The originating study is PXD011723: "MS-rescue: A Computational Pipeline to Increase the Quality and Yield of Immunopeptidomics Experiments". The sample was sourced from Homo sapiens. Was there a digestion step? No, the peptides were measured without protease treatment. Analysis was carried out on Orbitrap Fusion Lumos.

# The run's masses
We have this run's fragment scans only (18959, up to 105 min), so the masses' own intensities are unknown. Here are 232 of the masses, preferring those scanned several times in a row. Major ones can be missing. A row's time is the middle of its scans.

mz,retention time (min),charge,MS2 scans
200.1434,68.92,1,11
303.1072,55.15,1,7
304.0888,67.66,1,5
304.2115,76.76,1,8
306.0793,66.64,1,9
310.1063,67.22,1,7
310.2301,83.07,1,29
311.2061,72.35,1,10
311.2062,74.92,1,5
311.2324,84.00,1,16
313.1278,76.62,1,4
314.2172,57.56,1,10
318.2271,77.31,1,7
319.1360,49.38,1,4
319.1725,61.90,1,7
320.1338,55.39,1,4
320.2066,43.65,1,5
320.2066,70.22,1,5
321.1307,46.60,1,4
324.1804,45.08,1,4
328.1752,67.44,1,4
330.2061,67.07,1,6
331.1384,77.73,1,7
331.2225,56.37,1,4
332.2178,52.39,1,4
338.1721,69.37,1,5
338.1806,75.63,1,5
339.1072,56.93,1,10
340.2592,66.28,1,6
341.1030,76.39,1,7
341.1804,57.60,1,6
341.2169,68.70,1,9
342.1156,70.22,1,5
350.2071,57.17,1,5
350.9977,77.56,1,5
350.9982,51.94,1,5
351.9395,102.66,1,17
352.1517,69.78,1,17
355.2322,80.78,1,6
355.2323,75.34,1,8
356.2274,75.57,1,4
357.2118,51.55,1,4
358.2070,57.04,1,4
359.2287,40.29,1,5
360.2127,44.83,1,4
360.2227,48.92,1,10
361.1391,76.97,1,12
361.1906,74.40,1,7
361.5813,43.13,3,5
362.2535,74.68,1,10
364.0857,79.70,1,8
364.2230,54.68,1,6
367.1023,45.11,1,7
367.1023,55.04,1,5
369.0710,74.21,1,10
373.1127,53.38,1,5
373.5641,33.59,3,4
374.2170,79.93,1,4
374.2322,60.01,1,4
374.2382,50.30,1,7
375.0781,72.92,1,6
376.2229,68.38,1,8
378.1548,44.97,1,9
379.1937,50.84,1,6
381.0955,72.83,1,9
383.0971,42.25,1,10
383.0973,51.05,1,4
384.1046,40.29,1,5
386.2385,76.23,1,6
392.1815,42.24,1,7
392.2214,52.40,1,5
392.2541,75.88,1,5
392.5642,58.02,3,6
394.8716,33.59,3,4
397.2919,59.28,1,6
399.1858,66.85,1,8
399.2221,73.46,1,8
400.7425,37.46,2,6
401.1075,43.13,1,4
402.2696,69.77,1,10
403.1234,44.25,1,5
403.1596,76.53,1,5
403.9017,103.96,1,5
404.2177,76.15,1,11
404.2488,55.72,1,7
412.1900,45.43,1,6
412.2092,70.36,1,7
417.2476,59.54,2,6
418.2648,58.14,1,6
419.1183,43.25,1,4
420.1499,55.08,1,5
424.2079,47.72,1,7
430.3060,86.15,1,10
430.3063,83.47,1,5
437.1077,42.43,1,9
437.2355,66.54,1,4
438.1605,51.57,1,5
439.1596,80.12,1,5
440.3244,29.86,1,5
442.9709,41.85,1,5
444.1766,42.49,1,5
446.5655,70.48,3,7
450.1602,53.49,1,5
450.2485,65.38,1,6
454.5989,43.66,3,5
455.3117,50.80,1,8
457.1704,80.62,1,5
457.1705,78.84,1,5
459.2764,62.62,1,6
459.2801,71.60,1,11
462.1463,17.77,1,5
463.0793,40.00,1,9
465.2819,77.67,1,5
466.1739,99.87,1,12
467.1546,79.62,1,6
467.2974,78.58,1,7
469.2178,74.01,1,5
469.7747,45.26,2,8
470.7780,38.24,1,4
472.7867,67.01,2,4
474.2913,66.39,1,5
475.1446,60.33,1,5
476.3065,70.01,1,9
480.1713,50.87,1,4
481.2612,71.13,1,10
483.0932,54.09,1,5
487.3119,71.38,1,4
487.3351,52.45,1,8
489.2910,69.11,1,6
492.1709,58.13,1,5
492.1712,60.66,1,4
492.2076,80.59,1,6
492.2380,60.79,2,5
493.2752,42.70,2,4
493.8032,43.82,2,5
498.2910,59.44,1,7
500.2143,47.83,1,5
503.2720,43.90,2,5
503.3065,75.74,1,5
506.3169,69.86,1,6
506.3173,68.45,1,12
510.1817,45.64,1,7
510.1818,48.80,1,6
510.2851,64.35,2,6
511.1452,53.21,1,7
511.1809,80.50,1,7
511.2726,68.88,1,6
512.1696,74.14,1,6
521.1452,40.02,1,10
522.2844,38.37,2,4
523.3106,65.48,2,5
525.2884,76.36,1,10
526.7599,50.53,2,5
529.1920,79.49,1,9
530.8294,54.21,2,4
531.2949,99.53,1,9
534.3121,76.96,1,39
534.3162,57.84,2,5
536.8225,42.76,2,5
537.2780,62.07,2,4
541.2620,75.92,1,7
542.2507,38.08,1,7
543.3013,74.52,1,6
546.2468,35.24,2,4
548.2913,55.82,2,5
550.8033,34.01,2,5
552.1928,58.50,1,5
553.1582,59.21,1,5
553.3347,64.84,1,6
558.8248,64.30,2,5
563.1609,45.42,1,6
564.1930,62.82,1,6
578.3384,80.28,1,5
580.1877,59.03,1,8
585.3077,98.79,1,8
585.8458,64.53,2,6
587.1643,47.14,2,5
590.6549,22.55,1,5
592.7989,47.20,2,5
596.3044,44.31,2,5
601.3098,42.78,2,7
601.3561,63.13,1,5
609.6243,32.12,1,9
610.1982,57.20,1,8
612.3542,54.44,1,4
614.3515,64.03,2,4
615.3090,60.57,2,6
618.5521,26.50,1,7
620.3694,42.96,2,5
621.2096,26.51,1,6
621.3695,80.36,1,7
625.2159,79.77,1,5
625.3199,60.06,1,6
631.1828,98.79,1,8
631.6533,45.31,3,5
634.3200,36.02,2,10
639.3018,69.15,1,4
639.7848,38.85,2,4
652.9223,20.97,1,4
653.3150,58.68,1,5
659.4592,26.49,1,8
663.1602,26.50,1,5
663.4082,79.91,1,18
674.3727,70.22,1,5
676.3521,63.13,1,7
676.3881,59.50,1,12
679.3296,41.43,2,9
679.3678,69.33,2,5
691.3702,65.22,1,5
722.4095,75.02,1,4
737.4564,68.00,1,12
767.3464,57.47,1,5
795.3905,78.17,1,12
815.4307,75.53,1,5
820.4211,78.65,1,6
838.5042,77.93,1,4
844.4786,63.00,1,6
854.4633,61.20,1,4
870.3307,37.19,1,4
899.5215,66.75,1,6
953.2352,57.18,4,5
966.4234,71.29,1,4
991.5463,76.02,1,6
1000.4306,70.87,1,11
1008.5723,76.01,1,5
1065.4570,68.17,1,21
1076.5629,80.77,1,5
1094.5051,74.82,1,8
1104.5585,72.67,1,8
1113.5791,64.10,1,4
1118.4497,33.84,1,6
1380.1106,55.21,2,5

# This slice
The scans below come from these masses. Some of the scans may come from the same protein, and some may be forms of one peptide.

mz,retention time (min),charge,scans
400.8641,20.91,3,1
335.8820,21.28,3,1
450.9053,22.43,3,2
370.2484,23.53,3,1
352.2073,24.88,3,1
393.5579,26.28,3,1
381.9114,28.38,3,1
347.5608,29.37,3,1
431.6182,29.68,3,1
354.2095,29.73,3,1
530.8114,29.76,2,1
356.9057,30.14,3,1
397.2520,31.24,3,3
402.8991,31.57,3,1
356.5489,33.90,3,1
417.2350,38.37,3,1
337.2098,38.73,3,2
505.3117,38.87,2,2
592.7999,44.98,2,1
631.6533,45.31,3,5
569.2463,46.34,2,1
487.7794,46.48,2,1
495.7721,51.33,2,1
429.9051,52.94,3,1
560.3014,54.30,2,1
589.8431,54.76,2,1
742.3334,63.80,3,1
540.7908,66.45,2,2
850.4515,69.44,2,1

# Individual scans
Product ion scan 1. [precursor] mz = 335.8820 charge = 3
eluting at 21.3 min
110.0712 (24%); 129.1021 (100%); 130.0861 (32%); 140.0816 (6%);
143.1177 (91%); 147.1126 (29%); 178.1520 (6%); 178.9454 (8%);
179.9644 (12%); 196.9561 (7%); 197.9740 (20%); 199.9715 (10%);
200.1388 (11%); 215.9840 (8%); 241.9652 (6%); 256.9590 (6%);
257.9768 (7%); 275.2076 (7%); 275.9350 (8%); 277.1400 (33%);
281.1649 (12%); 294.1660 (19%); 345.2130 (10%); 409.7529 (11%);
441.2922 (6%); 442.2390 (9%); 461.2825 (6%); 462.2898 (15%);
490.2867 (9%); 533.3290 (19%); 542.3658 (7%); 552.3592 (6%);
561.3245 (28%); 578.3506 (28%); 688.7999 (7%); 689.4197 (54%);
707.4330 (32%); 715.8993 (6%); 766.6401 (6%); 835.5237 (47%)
Proposed peptide: GIHRPVAKK
ID confidence: secure
Fragment ions:
110.07,imm(H)
129.10,y(1)-18
130.09,y(1)-17
143.12,a(2)
147.11,y(1)
275.21,y(2)
281.16,b(5)^2
409.75,y(7)-17^2
490.29,HRPV internal
533.33,a(5)
542.37,y(5)
561.32,b(5)
835.52,y(7)

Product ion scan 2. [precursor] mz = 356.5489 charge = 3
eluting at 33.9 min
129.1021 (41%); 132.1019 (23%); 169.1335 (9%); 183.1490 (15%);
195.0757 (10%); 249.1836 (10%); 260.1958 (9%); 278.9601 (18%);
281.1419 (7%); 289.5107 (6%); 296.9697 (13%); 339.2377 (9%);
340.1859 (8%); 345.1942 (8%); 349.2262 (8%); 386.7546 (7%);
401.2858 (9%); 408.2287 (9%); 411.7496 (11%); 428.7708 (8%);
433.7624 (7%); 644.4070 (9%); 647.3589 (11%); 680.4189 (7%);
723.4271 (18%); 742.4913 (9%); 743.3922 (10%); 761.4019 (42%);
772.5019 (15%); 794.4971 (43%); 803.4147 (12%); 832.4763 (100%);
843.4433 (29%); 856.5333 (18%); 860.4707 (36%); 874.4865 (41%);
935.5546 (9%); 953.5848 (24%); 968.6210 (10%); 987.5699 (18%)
Proposed peptide: NPNLRKNVL
ID confidence: secure
Fragment ions:
132.10,y(1)
195.08,b(2)-17
428.77,y(7)^2
723.43,b(6)
742.49,y(6)
856.53,y(7)
953.58,y(8)

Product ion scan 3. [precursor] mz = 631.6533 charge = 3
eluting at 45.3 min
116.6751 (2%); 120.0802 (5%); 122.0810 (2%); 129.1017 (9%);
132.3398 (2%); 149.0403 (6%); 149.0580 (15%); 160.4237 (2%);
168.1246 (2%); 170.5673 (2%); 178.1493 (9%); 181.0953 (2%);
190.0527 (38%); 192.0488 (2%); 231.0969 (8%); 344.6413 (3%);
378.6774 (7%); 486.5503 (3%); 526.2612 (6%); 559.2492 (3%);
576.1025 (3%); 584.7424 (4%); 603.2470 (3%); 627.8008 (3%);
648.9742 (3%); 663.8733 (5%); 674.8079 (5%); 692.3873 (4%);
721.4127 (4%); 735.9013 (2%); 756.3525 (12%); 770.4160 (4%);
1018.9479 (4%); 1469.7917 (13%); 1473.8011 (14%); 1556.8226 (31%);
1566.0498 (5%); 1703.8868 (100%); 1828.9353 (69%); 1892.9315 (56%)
Proposed peptide: [+42.0106]-M[+15.9949]FSSSAKIVKPNGEKPD
ID confidence: probable
Fragment ions:
120.08,imm(F)
190.05,b(1)
231.10,y(2)
378.68,y(7)^2
526.26,PNGEK internal
756.35,y(7)
1469.79,y(14)
1556.82,y(15)
1703.89,y(16)
1892.93,prec

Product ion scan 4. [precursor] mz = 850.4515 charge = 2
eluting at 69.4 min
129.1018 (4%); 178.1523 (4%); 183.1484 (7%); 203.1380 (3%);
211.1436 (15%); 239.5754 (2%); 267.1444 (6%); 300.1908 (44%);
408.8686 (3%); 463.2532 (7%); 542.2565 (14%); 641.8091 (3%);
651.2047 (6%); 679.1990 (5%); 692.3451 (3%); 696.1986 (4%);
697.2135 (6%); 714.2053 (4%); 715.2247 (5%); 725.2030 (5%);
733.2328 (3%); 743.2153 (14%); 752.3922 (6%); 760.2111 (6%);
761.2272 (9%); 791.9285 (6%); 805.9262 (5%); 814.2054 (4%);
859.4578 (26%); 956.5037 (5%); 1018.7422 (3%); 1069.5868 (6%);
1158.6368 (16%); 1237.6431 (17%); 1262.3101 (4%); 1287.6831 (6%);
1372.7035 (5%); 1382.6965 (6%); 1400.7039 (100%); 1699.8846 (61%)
Proposed peptide: no peptide assigned

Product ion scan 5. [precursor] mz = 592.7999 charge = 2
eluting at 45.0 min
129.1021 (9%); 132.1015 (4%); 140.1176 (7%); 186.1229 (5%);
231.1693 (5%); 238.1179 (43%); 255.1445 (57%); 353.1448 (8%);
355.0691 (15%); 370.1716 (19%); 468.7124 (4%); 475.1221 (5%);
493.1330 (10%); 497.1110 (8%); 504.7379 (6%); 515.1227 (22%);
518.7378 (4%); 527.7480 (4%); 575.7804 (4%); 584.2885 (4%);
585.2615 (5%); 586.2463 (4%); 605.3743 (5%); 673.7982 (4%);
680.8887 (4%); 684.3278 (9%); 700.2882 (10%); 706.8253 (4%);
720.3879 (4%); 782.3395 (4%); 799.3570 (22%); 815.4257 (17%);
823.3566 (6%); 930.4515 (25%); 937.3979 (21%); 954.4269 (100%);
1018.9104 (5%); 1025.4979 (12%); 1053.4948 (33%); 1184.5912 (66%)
Proposed peptide: unassigned

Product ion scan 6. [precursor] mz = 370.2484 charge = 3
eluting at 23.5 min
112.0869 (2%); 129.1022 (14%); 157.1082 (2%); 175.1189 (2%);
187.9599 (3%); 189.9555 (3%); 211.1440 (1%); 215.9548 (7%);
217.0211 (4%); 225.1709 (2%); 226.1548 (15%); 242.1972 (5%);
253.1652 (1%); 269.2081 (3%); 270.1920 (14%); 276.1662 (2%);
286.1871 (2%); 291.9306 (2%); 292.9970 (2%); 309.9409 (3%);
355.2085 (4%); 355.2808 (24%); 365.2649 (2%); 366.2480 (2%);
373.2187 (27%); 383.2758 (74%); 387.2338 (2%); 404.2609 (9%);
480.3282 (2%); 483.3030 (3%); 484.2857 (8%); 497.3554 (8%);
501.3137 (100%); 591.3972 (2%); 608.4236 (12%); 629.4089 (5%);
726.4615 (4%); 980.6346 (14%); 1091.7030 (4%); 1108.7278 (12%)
Proposed peptide: RILPKPTRK
ID confidence: secure
Fragment ions:
112.09,imm(R-17)
129.10,y(1)-18
211.14,LP internal
226.15,PK internal
242.20,a(2)
253.17,b(2)-17
270.19,b(2)
286.19,y(2)-17
355.21,PTR internal
355.28,a(3)
365.26,b(3)-18
366.25,b(3)-17
383.28,b(3)
387.23,y(3)-17
404.26,y(3)
480.33,b(4)
483.30,y(4)-18
484.29,y(4)-17
501.31,y(4)
591.40,b(5)-17
608.42,b(5)
629.41,y(5)
726.46,y(6)
1108.73,prec

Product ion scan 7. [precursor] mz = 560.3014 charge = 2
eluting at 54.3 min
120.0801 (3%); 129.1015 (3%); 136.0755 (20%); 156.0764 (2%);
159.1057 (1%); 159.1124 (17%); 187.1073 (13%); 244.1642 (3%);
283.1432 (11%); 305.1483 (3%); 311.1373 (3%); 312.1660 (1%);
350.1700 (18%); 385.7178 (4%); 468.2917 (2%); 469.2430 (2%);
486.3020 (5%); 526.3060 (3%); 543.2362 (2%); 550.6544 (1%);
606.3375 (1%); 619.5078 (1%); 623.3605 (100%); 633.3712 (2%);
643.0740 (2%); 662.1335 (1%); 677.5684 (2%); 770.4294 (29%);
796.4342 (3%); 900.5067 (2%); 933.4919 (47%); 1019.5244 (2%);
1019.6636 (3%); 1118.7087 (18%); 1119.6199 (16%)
Proposed peptide: SVYFPTLRH
ID confidence: secure
Fragment ions:
120.08,imm(F)
136.08,imm(Y)
156.08,y(1)
159.11,a(2)
187.11,b(2)
283.14,YF-28 internal
311.14,YF internal
350.17,b(3)
385.72,y(6)^2
468.29,PTLR internal
526.31,y(4)
606.34,y(5)-17
623.36,y(5)
770.43,y(6)
933.49,y(7)

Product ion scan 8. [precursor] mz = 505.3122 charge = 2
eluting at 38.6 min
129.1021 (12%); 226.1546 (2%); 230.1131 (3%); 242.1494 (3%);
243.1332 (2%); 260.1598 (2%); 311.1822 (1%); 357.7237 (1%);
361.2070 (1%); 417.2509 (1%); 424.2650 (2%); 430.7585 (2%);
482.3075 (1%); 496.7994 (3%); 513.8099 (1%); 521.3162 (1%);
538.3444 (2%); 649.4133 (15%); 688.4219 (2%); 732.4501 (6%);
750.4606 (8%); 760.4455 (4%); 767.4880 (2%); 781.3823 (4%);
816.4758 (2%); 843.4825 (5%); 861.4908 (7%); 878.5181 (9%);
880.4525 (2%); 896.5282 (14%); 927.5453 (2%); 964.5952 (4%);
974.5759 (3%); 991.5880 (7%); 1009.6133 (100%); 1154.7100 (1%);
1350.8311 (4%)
Proposed peptide: GPRLPKTQL
ID confidence: secure
Fragment ions:
242.15,y(2)-18
243.13,y(2)-17
260.16,y(2)
311.18,b(3)
361.21,y(3)
424.27,b(4)
430.76,b(8)-18^2
496.80,prec-17^2
521.32,b(5)
649.41,b(6)
732.45,b(7)-18
750.46,b(7)
861.49,b(8)-17
878.52,b(8)
1009.61,prec

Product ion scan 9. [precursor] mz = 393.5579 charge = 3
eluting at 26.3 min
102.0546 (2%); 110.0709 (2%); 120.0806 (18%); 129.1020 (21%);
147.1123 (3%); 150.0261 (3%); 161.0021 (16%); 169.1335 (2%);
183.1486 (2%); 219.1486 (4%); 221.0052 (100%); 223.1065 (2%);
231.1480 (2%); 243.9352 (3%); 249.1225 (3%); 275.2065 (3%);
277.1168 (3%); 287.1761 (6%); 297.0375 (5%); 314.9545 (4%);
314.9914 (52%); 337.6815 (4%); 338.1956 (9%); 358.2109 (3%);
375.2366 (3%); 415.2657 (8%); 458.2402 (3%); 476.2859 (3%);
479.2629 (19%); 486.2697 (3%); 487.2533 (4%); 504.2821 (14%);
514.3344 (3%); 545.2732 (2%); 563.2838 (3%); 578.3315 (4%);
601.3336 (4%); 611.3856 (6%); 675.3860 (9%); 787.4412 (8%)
Proposed peptide: KVFEPVGM[+15.9949]KK
ID confidence: secure
Fragment ions:
102.05,imm(E)
120.08,imm(F)
129.10,y(1)-18
147.11,y(1)
275.21,y(2)
338.20,y(6)^2
358.21,b(3)-17
375.24,b(3)
415.27,y(4)-64
476.29,a(4)
479.26,y(4)
486.27,b(4)-18
487.25,b(4)-17
504.28,b(4)
514.33,y(5)-64
578.33,y(5)
601.33,b(5)
611.39,y(6)-64
675.39,y(6)

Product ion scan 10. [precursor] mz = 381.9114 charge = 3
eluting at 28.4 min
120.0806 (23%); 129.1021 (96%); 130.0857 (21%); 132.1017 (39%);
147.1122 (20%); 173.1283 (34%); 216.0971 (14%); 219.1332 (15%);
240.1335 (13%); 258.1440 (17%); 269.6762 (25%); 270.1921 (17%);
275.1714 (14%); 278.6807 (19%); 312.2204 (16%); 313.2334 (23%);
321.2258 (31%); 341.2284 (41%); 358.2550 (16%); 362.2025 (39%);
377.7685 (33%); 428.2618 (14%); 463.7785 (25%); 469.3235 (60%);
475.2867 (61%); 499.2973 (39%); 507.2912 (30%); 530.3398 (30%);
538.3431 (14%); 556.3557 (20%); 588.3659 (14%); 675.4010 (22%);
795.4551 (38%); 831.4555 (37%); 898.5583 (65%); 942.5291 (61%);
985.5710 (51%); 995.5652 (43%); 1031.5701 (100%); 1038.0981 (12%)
Proposed peptide: RIAKSILSQK
ID confidence: secure
Fragment ions:
129.10,y(1)-18
130.09,y(1)-17
147.11,y(1)
258.14,y(2)-17
269.68,b(5)-18^2
270.19,b(2)
275.17,y(2)
278.68,b(5)^2
313.23,a(3)
341.23,b(3)
362.20,y(3)
469.32,b(4)
475.29,y(4)
538.34,b(5)-18
556.36,b(5)
588.37,y(5)
675.40,y(6)

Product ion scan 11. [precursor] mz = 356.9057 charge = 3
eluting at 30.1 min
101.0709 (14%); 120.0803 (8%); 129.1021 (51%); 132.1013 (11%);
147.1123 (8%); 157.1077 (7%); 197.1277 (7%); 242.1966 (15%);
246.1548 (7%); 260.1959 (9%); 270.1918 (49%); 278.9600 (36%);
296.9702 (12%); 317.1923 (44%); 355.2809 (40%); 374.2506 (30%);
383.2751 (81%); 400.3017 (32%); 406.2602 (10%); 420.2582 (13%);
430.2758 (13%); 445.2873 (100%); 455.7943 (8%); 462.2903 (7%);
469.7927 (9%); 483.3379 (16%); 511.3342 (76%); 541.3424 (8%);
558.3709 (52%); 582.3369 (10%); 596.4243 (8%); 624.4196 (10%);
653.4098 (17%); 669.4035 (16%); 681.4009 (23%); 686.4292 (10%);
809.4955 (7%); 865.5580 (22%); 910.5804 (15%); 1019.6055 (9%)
Proposed peptide: RLIQIAARK
ID confidence: secure
Fragment ions:
101.07,imm(Q)
129.10,y(1)-18
147.11,y(1)
242.20,a(2)
270.19,b(2)
355.28,a(3)
374.25,y(3)
383.28,b(3)
445.29,y(4)
483.34,a(4)
511.33,b(4)
541.34,y(5)-17
558.37,y(5)
596.42,a(5)
624.42,b(5)
669.40,y(6)-17
686.43,y(6)

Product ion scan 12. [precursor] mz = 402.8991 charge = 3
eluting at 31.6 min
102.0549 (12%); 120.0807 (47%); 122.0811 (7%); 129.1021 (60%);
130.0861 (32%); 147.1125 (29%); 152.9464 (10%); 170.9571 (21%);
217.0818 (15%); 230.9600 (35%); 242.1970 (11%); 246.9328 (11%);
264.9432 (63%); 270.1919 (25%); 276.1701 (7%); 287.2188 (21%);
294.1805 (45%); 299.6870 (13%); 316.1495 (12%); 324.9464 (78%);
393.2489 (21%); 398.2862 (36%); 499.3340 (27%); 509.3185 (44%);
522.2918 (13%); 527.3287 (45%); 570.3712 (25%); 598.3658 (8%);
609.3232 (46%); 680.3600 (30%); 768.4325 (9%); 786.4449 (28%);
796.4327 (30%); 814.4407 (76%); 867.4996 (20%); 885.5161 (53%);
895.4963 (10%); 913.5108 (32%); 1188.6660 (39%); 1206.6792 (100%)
Proposed peptide: RLKEASEVFK
ID confidence: secure
Fragment ions:
102.05,imm(E)
120.08,imm(F)
129.10,y(1)-18
130.09,y(1)-17
147.11,y(1)
217.08,SE internal
242.20,a(2)
270.19,b(2)
276.17,y(2)-18
294.18,y(2)
299.69,b(5)^2
316.15,SEV internal
393.25,y(3)
398.29,b(3)
499.33,a(4)
509.32,b(4)-18
522.29,y(4)
527.33,b(4)
570.37,a(5)
598.37,b(5)
609.32,y(5)
680.36,y(6)
786.44,a(7)
796.43,b(7)-18
814.44,b(7)
885.52,a(8)
895.50,b(8)-18
913.51,b(8)
1206.68,prec

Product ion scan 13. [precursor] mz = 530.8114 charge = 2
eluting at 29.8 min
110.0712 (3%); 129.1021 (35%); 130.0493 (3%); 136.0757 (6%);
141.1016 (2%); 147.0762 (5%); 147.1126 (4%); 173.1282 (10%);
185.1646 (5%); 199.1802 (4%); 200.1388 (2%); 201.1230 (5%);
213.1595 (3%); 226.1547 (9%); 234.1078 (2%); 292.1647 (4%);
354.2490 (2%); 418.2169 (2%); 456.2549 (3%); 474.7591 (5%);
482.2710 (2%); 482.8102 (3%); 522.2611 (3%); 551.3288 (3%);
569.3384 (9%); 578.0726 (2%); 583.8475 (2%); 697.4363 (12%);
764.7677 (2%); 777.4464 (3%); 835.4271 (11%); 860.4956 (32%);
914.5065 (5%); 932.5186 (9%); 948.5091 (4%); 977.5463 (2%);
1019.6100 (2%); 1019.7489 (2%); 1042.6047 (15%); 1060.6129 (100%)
Proposed peptide: SLYKLTAHK
ID confidence: secure
Fragment ions:
110.07,imm(H)
129.10,y(1)-18
136.08,imm(Y)
147.11,y(1)
173.13,a(2)
201.12,b(2)
456.25,y(4)
551.33,y(5)-18
569.34,y(5)
697.44,y(6)
777.45,b(7)
860.50,y(7)
914.51,b(8)
1060.61,prec

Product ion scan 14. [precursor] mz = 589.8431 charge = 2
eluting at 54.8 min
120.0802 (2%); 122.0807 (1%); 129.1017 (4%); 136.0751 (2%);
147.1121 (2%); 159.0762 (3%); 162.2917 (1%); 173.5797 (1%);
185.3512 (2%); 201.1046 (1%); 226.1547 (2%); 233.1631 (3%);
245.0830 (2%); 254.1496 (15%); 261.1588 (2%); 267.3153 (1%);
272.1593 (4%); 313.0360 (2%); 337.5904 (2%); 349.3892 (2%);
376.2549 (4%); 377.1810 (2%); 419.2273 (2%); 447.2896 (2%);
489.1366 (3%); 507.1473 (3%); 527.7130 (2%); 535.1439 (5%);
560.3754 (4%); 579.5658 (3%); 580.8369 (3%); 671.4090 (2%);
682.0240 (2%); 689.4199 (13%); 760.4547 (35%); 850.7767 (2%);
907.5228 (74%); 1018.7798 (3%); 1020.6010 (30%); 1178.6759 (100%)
Proposed peptide: GTIFAELATKK
ID confidence: secure
Fragment ions:
120.08,imm(F)
129.10,y(1)-18
147.11,y(1)
159.08,b(2)
233.16,IF-28 internal
254.15,b(3)-18
261.16,IF internal
272.16,b(3)
376.25,y(3)
419.23,b(4)
447.29,y(4)
560.38,y(5)
580.84,prec-18^2
671.41,y(6)-18
689.42,y(6)
760.45,y(7)
907.52,y(8)
1020.60,y(9)
1178.68,prec

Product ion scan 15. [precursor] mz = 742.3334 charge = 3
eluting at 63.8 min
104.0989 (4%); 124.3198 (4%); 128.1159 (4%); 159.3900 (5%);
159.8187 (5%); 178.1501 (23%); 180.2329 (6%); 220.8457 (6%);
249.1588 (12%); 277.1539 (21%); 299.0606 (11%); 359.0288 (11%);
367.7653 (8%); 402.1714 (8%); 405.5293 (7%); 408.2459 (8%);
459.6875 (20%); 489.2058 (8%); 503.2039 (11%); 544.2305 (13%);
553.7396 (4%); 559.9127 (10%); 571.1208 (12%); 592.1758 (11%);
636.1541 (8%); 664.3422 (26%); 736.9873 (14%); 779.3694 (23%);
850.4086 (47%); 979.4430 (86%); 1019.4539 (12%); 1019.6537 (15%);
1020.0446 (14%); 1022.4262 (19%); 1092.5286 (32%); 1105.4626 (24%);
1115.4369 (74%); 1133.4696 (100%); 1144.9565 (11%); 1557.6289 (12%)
Proposed peptide: [+42.0106]-SGDHLHNDSQIEADFRLND
ID confidence: probable
Fragment ions:
402.17,b(7)^2
459.69,b(8)^2
503.20,b(9)^2
664.34,y(5)
779.37,y(6)
850.41,y(7)
979.44,y(8)
1092.53,y(9)
1105.46,a(10)
1115.44,b(10)-18
1133.47,b(10)

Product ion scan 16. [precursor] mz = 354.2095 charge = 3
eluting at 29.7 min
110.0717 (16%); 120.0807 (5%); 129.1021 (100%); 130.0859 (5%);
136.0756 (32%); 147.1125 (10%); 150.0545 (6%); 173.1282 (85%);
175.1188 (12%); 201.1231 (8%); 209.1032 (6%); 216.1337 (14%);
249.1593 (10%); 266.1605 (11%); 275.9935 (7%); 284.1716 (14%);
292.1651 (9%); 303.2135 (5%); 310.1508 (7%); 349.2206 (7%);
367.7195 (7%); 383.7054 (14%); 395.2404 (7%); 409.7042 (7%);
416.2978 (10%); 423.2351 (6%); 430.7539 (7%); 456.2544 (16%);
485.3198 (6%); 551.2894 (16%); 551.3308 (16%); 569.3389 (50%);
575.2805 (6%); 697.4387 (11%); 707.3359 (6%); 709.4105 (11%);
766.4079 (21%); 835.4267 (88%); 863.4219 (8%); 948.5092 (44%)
Same neutral mass as scan 13, in a different charge state and at about the same time. Shared peaks include scan 13's b(2), y(1), y(4), y(5) and y(6).
Proposed peptide: SLYKLTAHK
ID confidence: secure
Fragment ions:
110.07,imm(H)
129.10,y(1)-18
130.09,y(1)-17
136.08,imm(Y)
147.11,y(1)
173.13,a(2)
201.12,b(2)
266.16,y(2)-18
284.17,y(2)
310.15,TAH internal
349.22,y(6)^2
423.24,LTAH internal
430.75,y(7)^2
456.25,y(4)
551.33,y(5)-18
569.34,y(5)
697.44,y(6)

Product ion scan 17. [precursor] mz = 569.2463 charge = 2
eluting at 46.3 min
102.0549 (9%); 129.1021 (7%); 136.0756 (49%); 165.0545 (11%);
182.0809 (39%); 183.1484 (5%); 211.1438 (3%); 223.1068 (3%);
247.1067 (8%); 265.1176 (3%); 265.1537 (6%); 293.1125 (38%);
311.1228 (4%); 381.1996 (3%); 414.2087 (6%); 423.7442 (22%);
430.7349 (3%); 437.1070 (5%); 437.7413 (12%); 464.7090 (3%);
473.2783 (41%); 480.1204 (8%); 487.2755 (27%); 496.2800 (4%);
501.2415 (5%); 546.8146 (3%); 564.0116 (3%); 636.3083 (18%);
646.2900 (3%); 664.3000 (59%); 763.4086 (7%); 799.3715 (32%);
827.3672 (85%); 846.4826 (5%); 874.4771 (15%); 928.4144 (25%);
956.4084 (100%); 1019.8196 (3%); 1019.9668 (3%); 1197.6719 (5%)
Proposed peptide: ARADSYYEY
ID confidence: secure
Fragment ions:
102.05,imm(E)
136.08,imm(Y)
182.08,y(1)
293.11,y(2)-18
311.12,y(2)
414.21,b(4)
501.24,b(5)
636.31,a(6)
646.29,b(6)-18
664.30,b(6)
799.37,a(7)
827.37,b(7)
928.41,a(8)
956.41,b(8)

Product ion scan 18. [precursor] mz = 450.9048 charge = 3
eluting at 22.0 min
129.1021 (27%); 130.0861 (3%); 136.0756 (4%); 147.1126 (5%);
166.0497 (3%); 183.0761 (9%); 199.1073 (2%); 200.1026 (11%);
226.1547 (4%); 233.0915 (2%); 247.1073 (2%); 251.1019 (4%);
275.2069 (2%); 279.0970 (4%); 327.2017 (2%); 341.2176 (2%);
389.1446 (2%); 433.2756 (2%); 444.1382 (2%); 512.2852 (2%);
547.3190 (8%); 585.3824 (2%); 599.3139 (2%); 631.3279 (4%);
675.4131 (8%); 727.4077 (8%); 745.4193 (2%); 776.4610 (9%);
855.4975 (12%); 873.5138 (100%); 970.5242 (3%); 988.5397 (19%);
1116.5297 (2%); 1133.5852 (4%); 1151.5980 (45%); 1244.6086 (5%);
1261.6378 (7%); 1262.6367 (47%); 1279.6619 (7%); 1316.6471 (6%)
Proposed peptide: AQYDPTKNASKK
ID confidence: secure
Fragment ions:
129.10,y(1)-18
130.09,y(1)-17
136.08,imm(Y)
147.11,y(1)
183.08,b(2)-17
199.11,PT internal
200.10,b(2)
251.10,YD-28 internal
275.21,y(2)
279.10,YD internal
327.20,PTK internal
433.28,y(4)
512.29,PTKNA internal
547.32,y(5)
599.31,PTKNAS internal
631.33,y(11)-18^2
675.41,y(6)
776.46,y(7)
855.50,y(8)-18
873.51,y(8)
970.52,y(9)-18
988.54,y(9)
1133.59,y(10)-18
1151.60,y(10)
1262.64,y(11)-17
1279.66,y(11)

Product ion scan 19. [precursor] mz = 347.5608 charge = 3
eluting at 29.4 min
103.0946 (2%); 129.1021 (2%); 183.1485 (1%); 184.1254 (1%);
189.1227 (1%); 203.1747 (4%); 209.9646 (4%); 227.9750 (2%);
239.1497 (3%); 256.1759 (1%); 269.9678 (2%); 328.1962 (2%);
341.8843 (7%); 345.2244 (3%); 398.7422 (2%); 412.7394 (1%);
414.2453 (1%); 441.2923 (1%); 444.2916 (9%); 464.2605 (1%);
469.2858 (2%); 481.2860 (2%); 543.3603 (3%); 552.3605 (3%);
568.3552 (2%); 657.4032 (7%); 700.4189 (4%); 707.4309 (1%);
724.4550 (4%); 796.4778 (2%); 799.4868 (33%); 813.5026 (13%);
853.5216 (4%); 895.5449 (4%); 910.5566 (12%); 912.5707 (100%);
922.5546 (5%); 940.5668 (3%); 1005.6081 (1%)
Proposed peptide: KVRNVVRGL
ID confidence: secure
Fragment ions:
184.13,b(3)-17^2
189.12,y(2)
256.18,VR internal
328.20,y(3)-17
341.88,prec-17^3
345.22,y(3)
398.74,y(7)-17^2
444.29,y(4)
469.29,VRNV internal
481.29,b(4)-17
543.36,y(5)
657.40,y(6)
796.48,y(7)-17
813.50,y(7)
895.54,y(8)-17
912.57,y(8)

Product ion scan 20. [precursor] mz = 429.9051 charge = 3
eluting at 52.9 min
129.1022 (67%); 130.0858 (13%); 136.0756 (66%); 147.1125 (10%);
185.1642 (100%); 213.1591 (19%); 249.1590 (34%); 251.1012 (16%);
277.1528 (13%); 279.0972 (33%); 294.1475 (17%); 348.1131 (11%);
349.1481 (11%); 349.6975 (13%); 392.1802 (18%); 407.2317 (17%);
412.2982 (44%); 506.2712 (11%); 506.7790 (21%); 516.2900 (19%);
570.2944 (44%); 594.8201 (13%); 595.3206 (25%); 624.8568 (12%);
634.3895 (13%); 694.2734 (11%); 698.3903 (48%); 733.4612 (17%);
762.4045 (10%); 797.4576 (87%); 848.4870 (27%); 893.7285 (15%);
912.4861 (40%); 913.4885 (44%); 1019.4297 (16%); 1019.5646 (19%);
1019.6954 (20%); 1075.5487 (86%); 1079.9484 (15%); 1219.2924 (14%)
Proposed peptide: VIYDVKYLM[+15.9949]K
ID confidence: secure
Fragment ions:
129.10,y(1)-18
130.09,y(1)-17
136.08,imm(Y)
147.11,y(1)
185.16,a(2)
213.16,b(2)
249.16,IY-28 internal
251.10,YD-28 internal
277.15,IY internal
279.10,YD internal
294.15,y(2)
349.70,y(5)^2
392.18,IYD internal
407.23,y(3)
570.29,y(4)
594.82,y(9)^2
634.39,y(5)-64
698.39,y(5)
733.46,y(6)-64
797.46,y(6)
848.49,y(7)-64
912.49,y(7)
913.49,y(7) M+1
1075.55,y(8)

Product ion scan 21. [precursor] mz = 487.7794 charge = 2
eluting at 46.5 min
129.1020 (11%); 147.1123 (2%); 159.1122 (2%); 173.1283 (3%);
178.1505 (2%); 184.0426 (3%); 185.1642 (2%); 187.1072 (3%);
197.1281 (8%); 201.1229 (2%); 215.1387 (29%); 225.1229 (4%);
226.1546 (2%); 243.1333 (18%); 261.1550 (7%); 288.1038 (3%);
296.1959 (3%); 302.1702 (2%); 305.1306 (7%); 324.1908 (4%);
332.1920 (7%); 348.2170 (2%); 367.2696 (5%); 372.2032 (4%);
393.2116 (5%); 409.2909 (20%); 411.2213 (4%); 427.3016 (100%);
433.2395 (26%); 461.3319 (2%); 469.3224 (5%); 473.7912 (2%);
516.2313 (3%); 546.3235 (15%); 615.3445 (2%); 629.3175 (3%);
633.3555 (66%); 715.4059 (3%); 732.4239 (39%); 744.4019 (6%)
Proposed peptide: ELVSITANK
ID confidence: secure
Fragment ions:
129.10,y(1)-18
147.11,y(1)
159.11,VS-28 internal
173.13,SI-28 internal
187.11,VS internal
201.12,SI internal
215.14,a(2)
225.12,b(2)-18
243.13,b(2)
261.16,y(2)
302.17,SIT internal
324.19,b(3)-18
332.19,y(3)
411.22,b(4)-18
433.24,y(4)
546.32,y(5)
615.34,y(6)-18
633.36,y(6)
732.42,y(7)

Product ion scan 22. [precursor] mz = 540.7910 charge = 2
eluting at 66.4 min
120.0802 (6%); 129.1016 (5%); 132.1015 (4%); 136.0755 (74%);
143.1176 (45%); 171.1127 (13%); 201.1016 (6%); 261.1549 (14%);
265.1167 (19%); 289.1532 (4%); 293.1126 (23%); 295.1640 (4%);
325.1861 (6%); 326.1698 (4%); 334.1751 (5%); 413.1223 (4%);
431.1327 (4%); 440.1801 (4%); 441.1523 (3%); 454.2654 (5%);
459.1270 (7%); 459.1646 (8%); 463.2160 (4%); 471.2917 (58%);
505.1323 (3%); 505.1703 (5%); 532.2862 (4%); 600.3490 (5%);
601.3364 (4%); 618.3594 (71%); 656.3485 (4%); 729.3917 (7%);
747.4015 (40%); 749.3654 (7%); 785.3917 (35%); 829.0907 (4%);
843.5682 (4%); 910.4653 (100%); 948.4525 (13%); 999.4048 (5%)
Proposed peptide: GLYEFPLNK
ID confidence: secure
Fragment ions:
120.08,imm(F)
129.10,y(1)-18
136.08,imm(Y)
143.12,a(2)
171.11,b(2)
261.15,y(2)
265.12,YE-28 internal
293.11,YE internal
325.19,PLN internal
334.18,b(3)
440.18,YEF internal
454.27,y(4)-17
463.22,b(4)
471.29,y(4)
601.34,y(5)-17
618.36,y(5)
729.39,y(6)-18
747.40,y(6)
910.47,y(7)

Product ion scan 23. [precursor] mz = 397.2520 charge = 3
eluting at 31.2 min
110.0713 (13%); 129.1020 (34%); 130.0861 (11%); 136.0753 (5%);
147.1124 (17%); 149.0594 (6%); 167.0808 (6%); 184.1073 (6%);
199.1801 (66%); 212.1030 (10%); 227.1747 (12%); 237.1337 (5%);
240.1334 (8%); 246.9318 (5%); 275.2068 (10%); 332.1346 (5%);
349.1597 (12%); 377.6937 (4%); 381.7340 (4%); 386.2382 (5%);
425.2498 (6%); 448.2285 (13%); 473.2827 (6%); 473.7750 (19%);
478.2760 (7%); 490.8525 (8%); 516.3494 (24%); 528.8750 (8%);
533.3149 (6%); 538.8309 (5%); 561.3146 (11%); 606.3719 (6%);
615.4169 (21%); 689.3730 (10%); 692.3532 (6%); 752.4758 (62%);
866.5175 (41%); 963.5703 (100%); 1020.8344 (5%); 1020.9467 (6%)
Proposed peptide: LLPNHVLQKK
ID confidence: secure
Fragment ions:
110.07,imm(H)
129.10,y(1)-18
130.09,y(1)-17
147.11,y(1)
184.11,PN-28 internal
199.18,a(2)
212.10,PN internal
227.17,b(2)
237.13,HV internal
275.21,y(2)
349.16,PNH internal
386.24,y(3)-17
425.25,y(7)-17^2
448.23,PNHV internal
473.78,y(8)-17^2
478.28,HVLQ internal
516.35,y(4)
538.83,y(9)^2
561.31,PNHVL internal
615.42,y(5)
689.37,PNHVLQ internal
752.48,y(6)
866.52,y(7)
963.57,y(8)

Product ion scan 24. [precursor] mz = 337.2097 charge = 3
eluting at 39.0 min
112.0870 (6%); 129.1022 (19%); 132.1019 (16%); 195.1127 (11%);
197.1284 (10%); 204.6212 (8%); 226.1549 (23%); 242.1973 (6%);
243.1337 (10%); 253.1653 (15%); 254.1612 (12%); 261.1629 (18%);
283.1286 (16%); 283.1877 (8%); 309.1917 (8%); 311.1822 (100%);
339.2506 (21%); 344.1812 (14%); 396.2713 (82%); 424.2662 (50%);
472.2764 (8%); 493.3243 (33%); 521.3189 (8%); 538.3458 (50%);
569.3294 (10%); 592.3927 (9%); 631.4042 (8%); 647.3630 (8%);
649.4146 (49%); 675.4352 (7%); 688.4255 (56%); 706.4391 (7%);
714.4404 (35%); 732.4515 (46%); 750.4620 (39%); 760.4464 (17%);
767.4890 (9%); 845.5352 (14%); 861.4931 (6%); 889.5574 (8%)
Same neutral mass as scan 8, at another charge and at about the same time. The peaks in common include scan 8's b(3), b(4), b(5), b(6) and b(7).
Proposed peptide: GPRLPKTQL
ID confidence: secure
Fragment ions:
112.09,imm(R-17)
132.10,y(1)
226.15,PK internal
243.13,y(2)-17
254.16,PR internal
261.16,b(5)^2
283.19,a(3)
311.18,b(3)
344.18,y(3)-17
396.27,a(4)
424.27,b(4)
472.28,y(4)-17
493.32,a(5)
521.32,b(5)
569.33,y(5)-17
592.39,PRLPK internal
631.40,b(6)-18
649.41,b(6)
732.45,b(7)-18
750.46,b(7)
861.49,b(8)-17

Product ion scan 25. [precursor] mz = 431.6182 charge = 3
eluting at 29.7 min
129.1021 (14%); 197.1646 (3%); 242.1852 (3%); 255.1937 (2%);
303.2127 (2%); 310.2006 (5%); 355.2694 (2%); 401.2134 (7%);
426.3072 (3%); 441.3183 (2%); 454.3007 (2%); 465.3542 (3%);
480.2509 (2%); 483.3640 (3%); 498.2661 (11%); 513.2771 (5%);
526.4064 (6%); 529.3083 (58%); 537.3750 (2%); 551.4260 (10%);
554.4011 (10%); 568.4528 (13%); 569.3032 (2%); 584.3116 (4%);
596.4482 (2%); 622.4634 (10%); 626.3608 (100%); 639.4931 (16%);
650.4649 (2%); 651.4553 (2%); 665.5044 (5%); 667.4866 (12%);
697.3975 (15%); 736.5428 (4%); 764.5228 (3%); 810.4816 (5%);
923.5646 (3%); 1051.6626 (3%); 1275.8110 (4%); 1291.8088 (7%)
Proposed peptide: KIKIIAPPERK
ID confidence: secure
Fragment ions:
129.10,y(1)-18
242.19,b(2)
303.21,y(2)
355.27,IKI internal
426.31,KIIA internal
465.35,b(4)-18
483.36,b(4)
529.31,y(4)
568.45,a(5)
596.45,b(5)
626.36,y(5)
639.49,a(6)
650.46,b(6)-17
667.49,b(6)
697.40,y(6)
810.48,y(7)
923.56,y(8)
1051.66,y(9)

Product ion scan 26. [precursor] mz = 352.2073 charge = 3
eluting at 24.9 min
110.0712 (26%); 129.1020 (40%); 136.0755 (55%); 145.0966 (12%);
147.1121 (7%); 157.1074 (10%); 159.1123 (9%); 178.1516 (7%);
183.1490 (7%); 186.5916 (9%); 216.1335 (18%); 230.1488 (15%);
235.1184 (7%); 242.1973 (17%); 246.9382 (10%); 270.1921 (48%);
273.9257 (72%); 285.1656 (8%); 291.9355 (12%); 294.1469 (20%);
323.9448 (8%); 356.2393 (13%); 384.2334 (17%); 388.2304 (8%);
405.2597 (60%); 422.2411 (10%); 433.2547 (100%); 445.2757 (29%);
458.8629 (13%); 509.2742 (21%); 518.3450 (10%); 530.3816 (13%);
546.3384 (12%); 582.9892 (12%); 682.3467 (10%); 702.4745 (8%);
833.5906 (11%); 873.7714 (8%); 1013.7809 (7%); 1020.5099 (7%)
Proposed peptide: RLYISKM[+15.9949]K
ID confidence: secure
Fragment ions:
129.10,y(1)-18
136.08,imm(Y)
147.11,y(1)
216.13,SK internal
230.15,y(2)-64
242.20,a(2)
270.19,b(2)
294.15,y(2)
405.26,a(3)
422.24,y(3)
433.25,b(3)
445.28,y(4)-64
509.27,y(4)
518.35,a(4)
546.34,b(4)

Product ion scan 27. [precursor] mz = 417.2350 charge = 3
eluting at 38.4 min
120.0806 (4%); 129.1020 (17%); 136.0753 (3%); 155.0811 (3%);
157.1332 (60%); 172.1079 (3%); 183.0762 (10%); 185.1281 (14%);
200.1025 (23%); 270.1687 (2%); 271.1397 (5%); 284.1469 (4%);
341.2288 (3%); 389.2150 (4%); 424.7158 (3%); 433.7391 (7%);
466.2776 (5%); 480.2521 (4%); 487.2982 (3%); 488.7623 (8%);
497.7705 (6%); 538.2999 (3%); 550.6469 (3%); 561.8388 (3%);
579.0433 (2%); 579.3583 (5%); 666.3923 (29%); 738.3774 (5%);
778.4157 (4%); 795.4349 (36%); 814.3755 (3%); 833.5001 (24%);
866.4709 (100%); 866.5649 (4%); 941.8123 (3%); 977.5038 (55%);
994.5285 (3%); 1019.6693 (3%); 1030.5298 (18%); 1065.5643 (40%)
Proposed peptide: AIAQAESLRYK
ID confidence: secure
Fragment ions:
129.10,y(1)-18
136.08,imm(Y)
157.13,a(2)
172.11,AQ-28 internal
185.13,b(2)
200.10,AQ internal
271.14,AQA internal
389.22,y(6)-18^2
433.74,y(7)^2
466.28,y(3)
488.76,y(8)-18^2
497.77,y(8)^2
579.36,y(4)
666.39,y(5)
795.43,y(6)
866.47,y(7)
977.50,y(8)-17
994.53,y(8)
1065.56,y(9)

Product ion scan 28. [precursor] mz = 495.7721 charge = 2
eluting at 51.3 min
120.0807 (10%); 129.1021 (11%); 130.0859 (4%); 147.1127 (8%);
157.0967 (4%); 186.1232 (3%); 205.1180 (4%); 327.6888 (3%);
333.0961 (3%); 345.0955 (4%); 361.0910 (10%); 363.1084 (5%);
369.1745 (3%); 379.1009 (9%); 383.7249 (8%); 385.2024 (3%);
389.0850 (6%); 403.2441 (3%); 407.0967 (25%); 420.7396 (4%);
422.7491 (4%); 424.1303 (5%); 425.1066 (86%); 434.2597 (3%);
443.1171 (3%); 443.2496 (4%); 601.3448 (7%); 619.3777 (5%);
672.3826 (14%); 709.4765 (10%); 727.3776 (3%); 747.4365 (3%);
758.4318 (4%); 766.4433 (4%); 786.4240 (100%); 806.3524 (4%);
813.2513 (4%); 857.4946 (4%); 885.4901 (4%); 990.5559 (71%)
Proposed peptide: FRVPTANVS
ID confidence: probable
Fragment ions:
120.08,imm(F)
205.12,y(2)
327.69,b(6)-18^2
385.20,b(7)-17^2
403.24,b(3)
443.25,b(8)^2
601.34,b(5)
672.38,b(6)
758.43,a(7)
786.42,b(7)
857.49,a(8)
885.49,b(8)

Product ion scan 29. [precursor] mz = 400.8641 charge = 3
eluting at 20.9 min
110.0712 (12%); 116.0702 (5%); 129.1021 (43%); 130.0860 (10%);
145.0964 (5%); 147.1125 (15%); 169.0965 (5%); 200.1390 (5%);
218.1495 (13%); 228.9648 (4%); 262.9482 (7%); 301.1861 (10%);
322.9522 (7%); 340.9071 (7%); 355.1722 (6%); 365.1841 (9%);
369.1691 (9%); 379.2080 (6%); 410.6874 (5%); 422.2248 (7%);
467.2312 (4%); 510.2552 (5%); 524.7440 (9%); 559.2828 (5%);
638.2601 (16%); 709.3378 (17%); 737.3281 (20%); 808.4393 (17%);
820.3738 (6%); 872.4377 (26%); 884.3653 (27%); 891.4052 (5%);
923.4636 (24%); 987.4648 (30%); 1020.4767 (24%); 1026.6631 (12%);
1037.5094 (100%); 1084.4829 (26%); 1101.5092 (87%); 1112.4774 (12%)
Proposed peptide: VNDDRHVM[+15.9949]AK
ID confidence: secure
Fragment ions:
110.07,imm(H)
129.10,y(1)-18
130.09,y(1)-17
147.11,y(1)
200.14,y(2)-18
218.15,y(2)
301.19,y(3)-64
365.18,y(3)
369.17,b(6)^2
379.21,y(6)^2
709.34,a(6)
737.33,b(6)
808.44,y(7)-64
872.44,y(7)
923.46,y(8)-64
987.46,y(8)
1037.51,y(9)-64
1084.48,y(9)-17
1101.51,y(9)

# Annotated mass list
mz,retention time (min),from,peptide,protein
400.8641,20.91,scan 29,VNDDRHVM[+15.9949]AK,ILF3
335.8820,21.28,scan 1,GIHRPVAKK,RRP12
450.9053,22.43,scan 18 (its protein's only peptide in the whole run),AQYDPTKNASKK,ITK (rests on one peptide)
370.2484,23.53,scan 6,RILPKPTRK,RPS7
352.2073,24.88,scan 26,RLYISKM[+15.9949]K,KIF5B (or a close relative)
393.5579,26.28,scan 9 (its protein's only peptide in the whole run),KVFEPVGM[+15.9949]KK,DEPDC4 (rests on one peptide)
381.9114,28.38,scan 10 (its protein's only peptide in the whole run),RIAKSILSQK,LINE-1 retrotransposable element ORF2 protein (O00370) (rests on one peptide)
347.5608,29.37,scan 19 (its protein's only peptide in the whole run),KVRNVVRGL,DENND4C (rests on one peptide)
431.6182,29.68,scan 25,KIKIIAPPERK,ACTG1 (or a close relative)
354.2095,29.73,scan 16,SLYKLTAHK,ASPM
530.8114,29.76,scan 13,SLYKLTAHK,ASPM
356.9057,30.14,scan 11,RLIQIAARK,HNRNPUL1
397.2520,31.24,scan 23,LLPNHVLQKK,PAPOLA
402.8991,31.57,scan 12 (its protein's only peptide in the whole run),RLKEASEVFK,NAA16 (rests on one peptide)
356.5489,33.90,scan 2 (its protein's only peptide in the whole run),NPNLRKNVL,TCEA1 (rests on one peptide)
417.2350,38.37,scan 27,AIAQAESLRYK,RPS3
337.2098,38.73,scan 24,GPRLPKTQL,MYO7B
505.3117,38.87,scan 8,GPRLPKTQL,MYO7B
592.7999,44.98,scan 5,unknown,-
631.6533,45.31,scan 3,[+42.0106]-M[+15.9949]FSSSAKIVKPNGEKPD,RPS7
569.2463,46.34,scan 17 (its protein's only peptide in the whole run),ARADSYYEY,MAN1B1 (rests on one peptide)
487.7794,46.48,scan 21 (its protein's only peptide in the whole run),ELVSITANK,SHMT2 (rests on one peptide)
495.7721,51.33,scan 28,FRVPTANVS,GAPDH
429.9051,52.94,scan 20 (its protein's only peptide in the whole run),VIYDVKYLM[+15.9949]K,CNOT7 (rests on one peptide)
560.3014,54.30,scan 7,SVYFPTLRH,RRN3P2 (or a close relative)
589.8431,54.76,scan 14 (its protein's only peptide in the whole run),GTIFAELATKK,CDK1 (rests on one peptide)
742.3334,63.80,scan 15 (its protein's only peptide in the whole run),[+42.0106]-SGDHLHNDSQIEADFRLND,TOP1 (rests on one peptide)
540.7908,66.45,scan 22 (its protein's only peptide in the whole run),GLYEFPLNK,TRMT6 (rests on one peptide)
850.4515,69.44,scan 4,unknown,-

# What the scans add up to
- Scans 3 and 6: 2 peptides of Small ribosomal subunit protein eS7 (RPS7, P62081). These scans cover residues 1-17 and 99-107 of its 194 residues.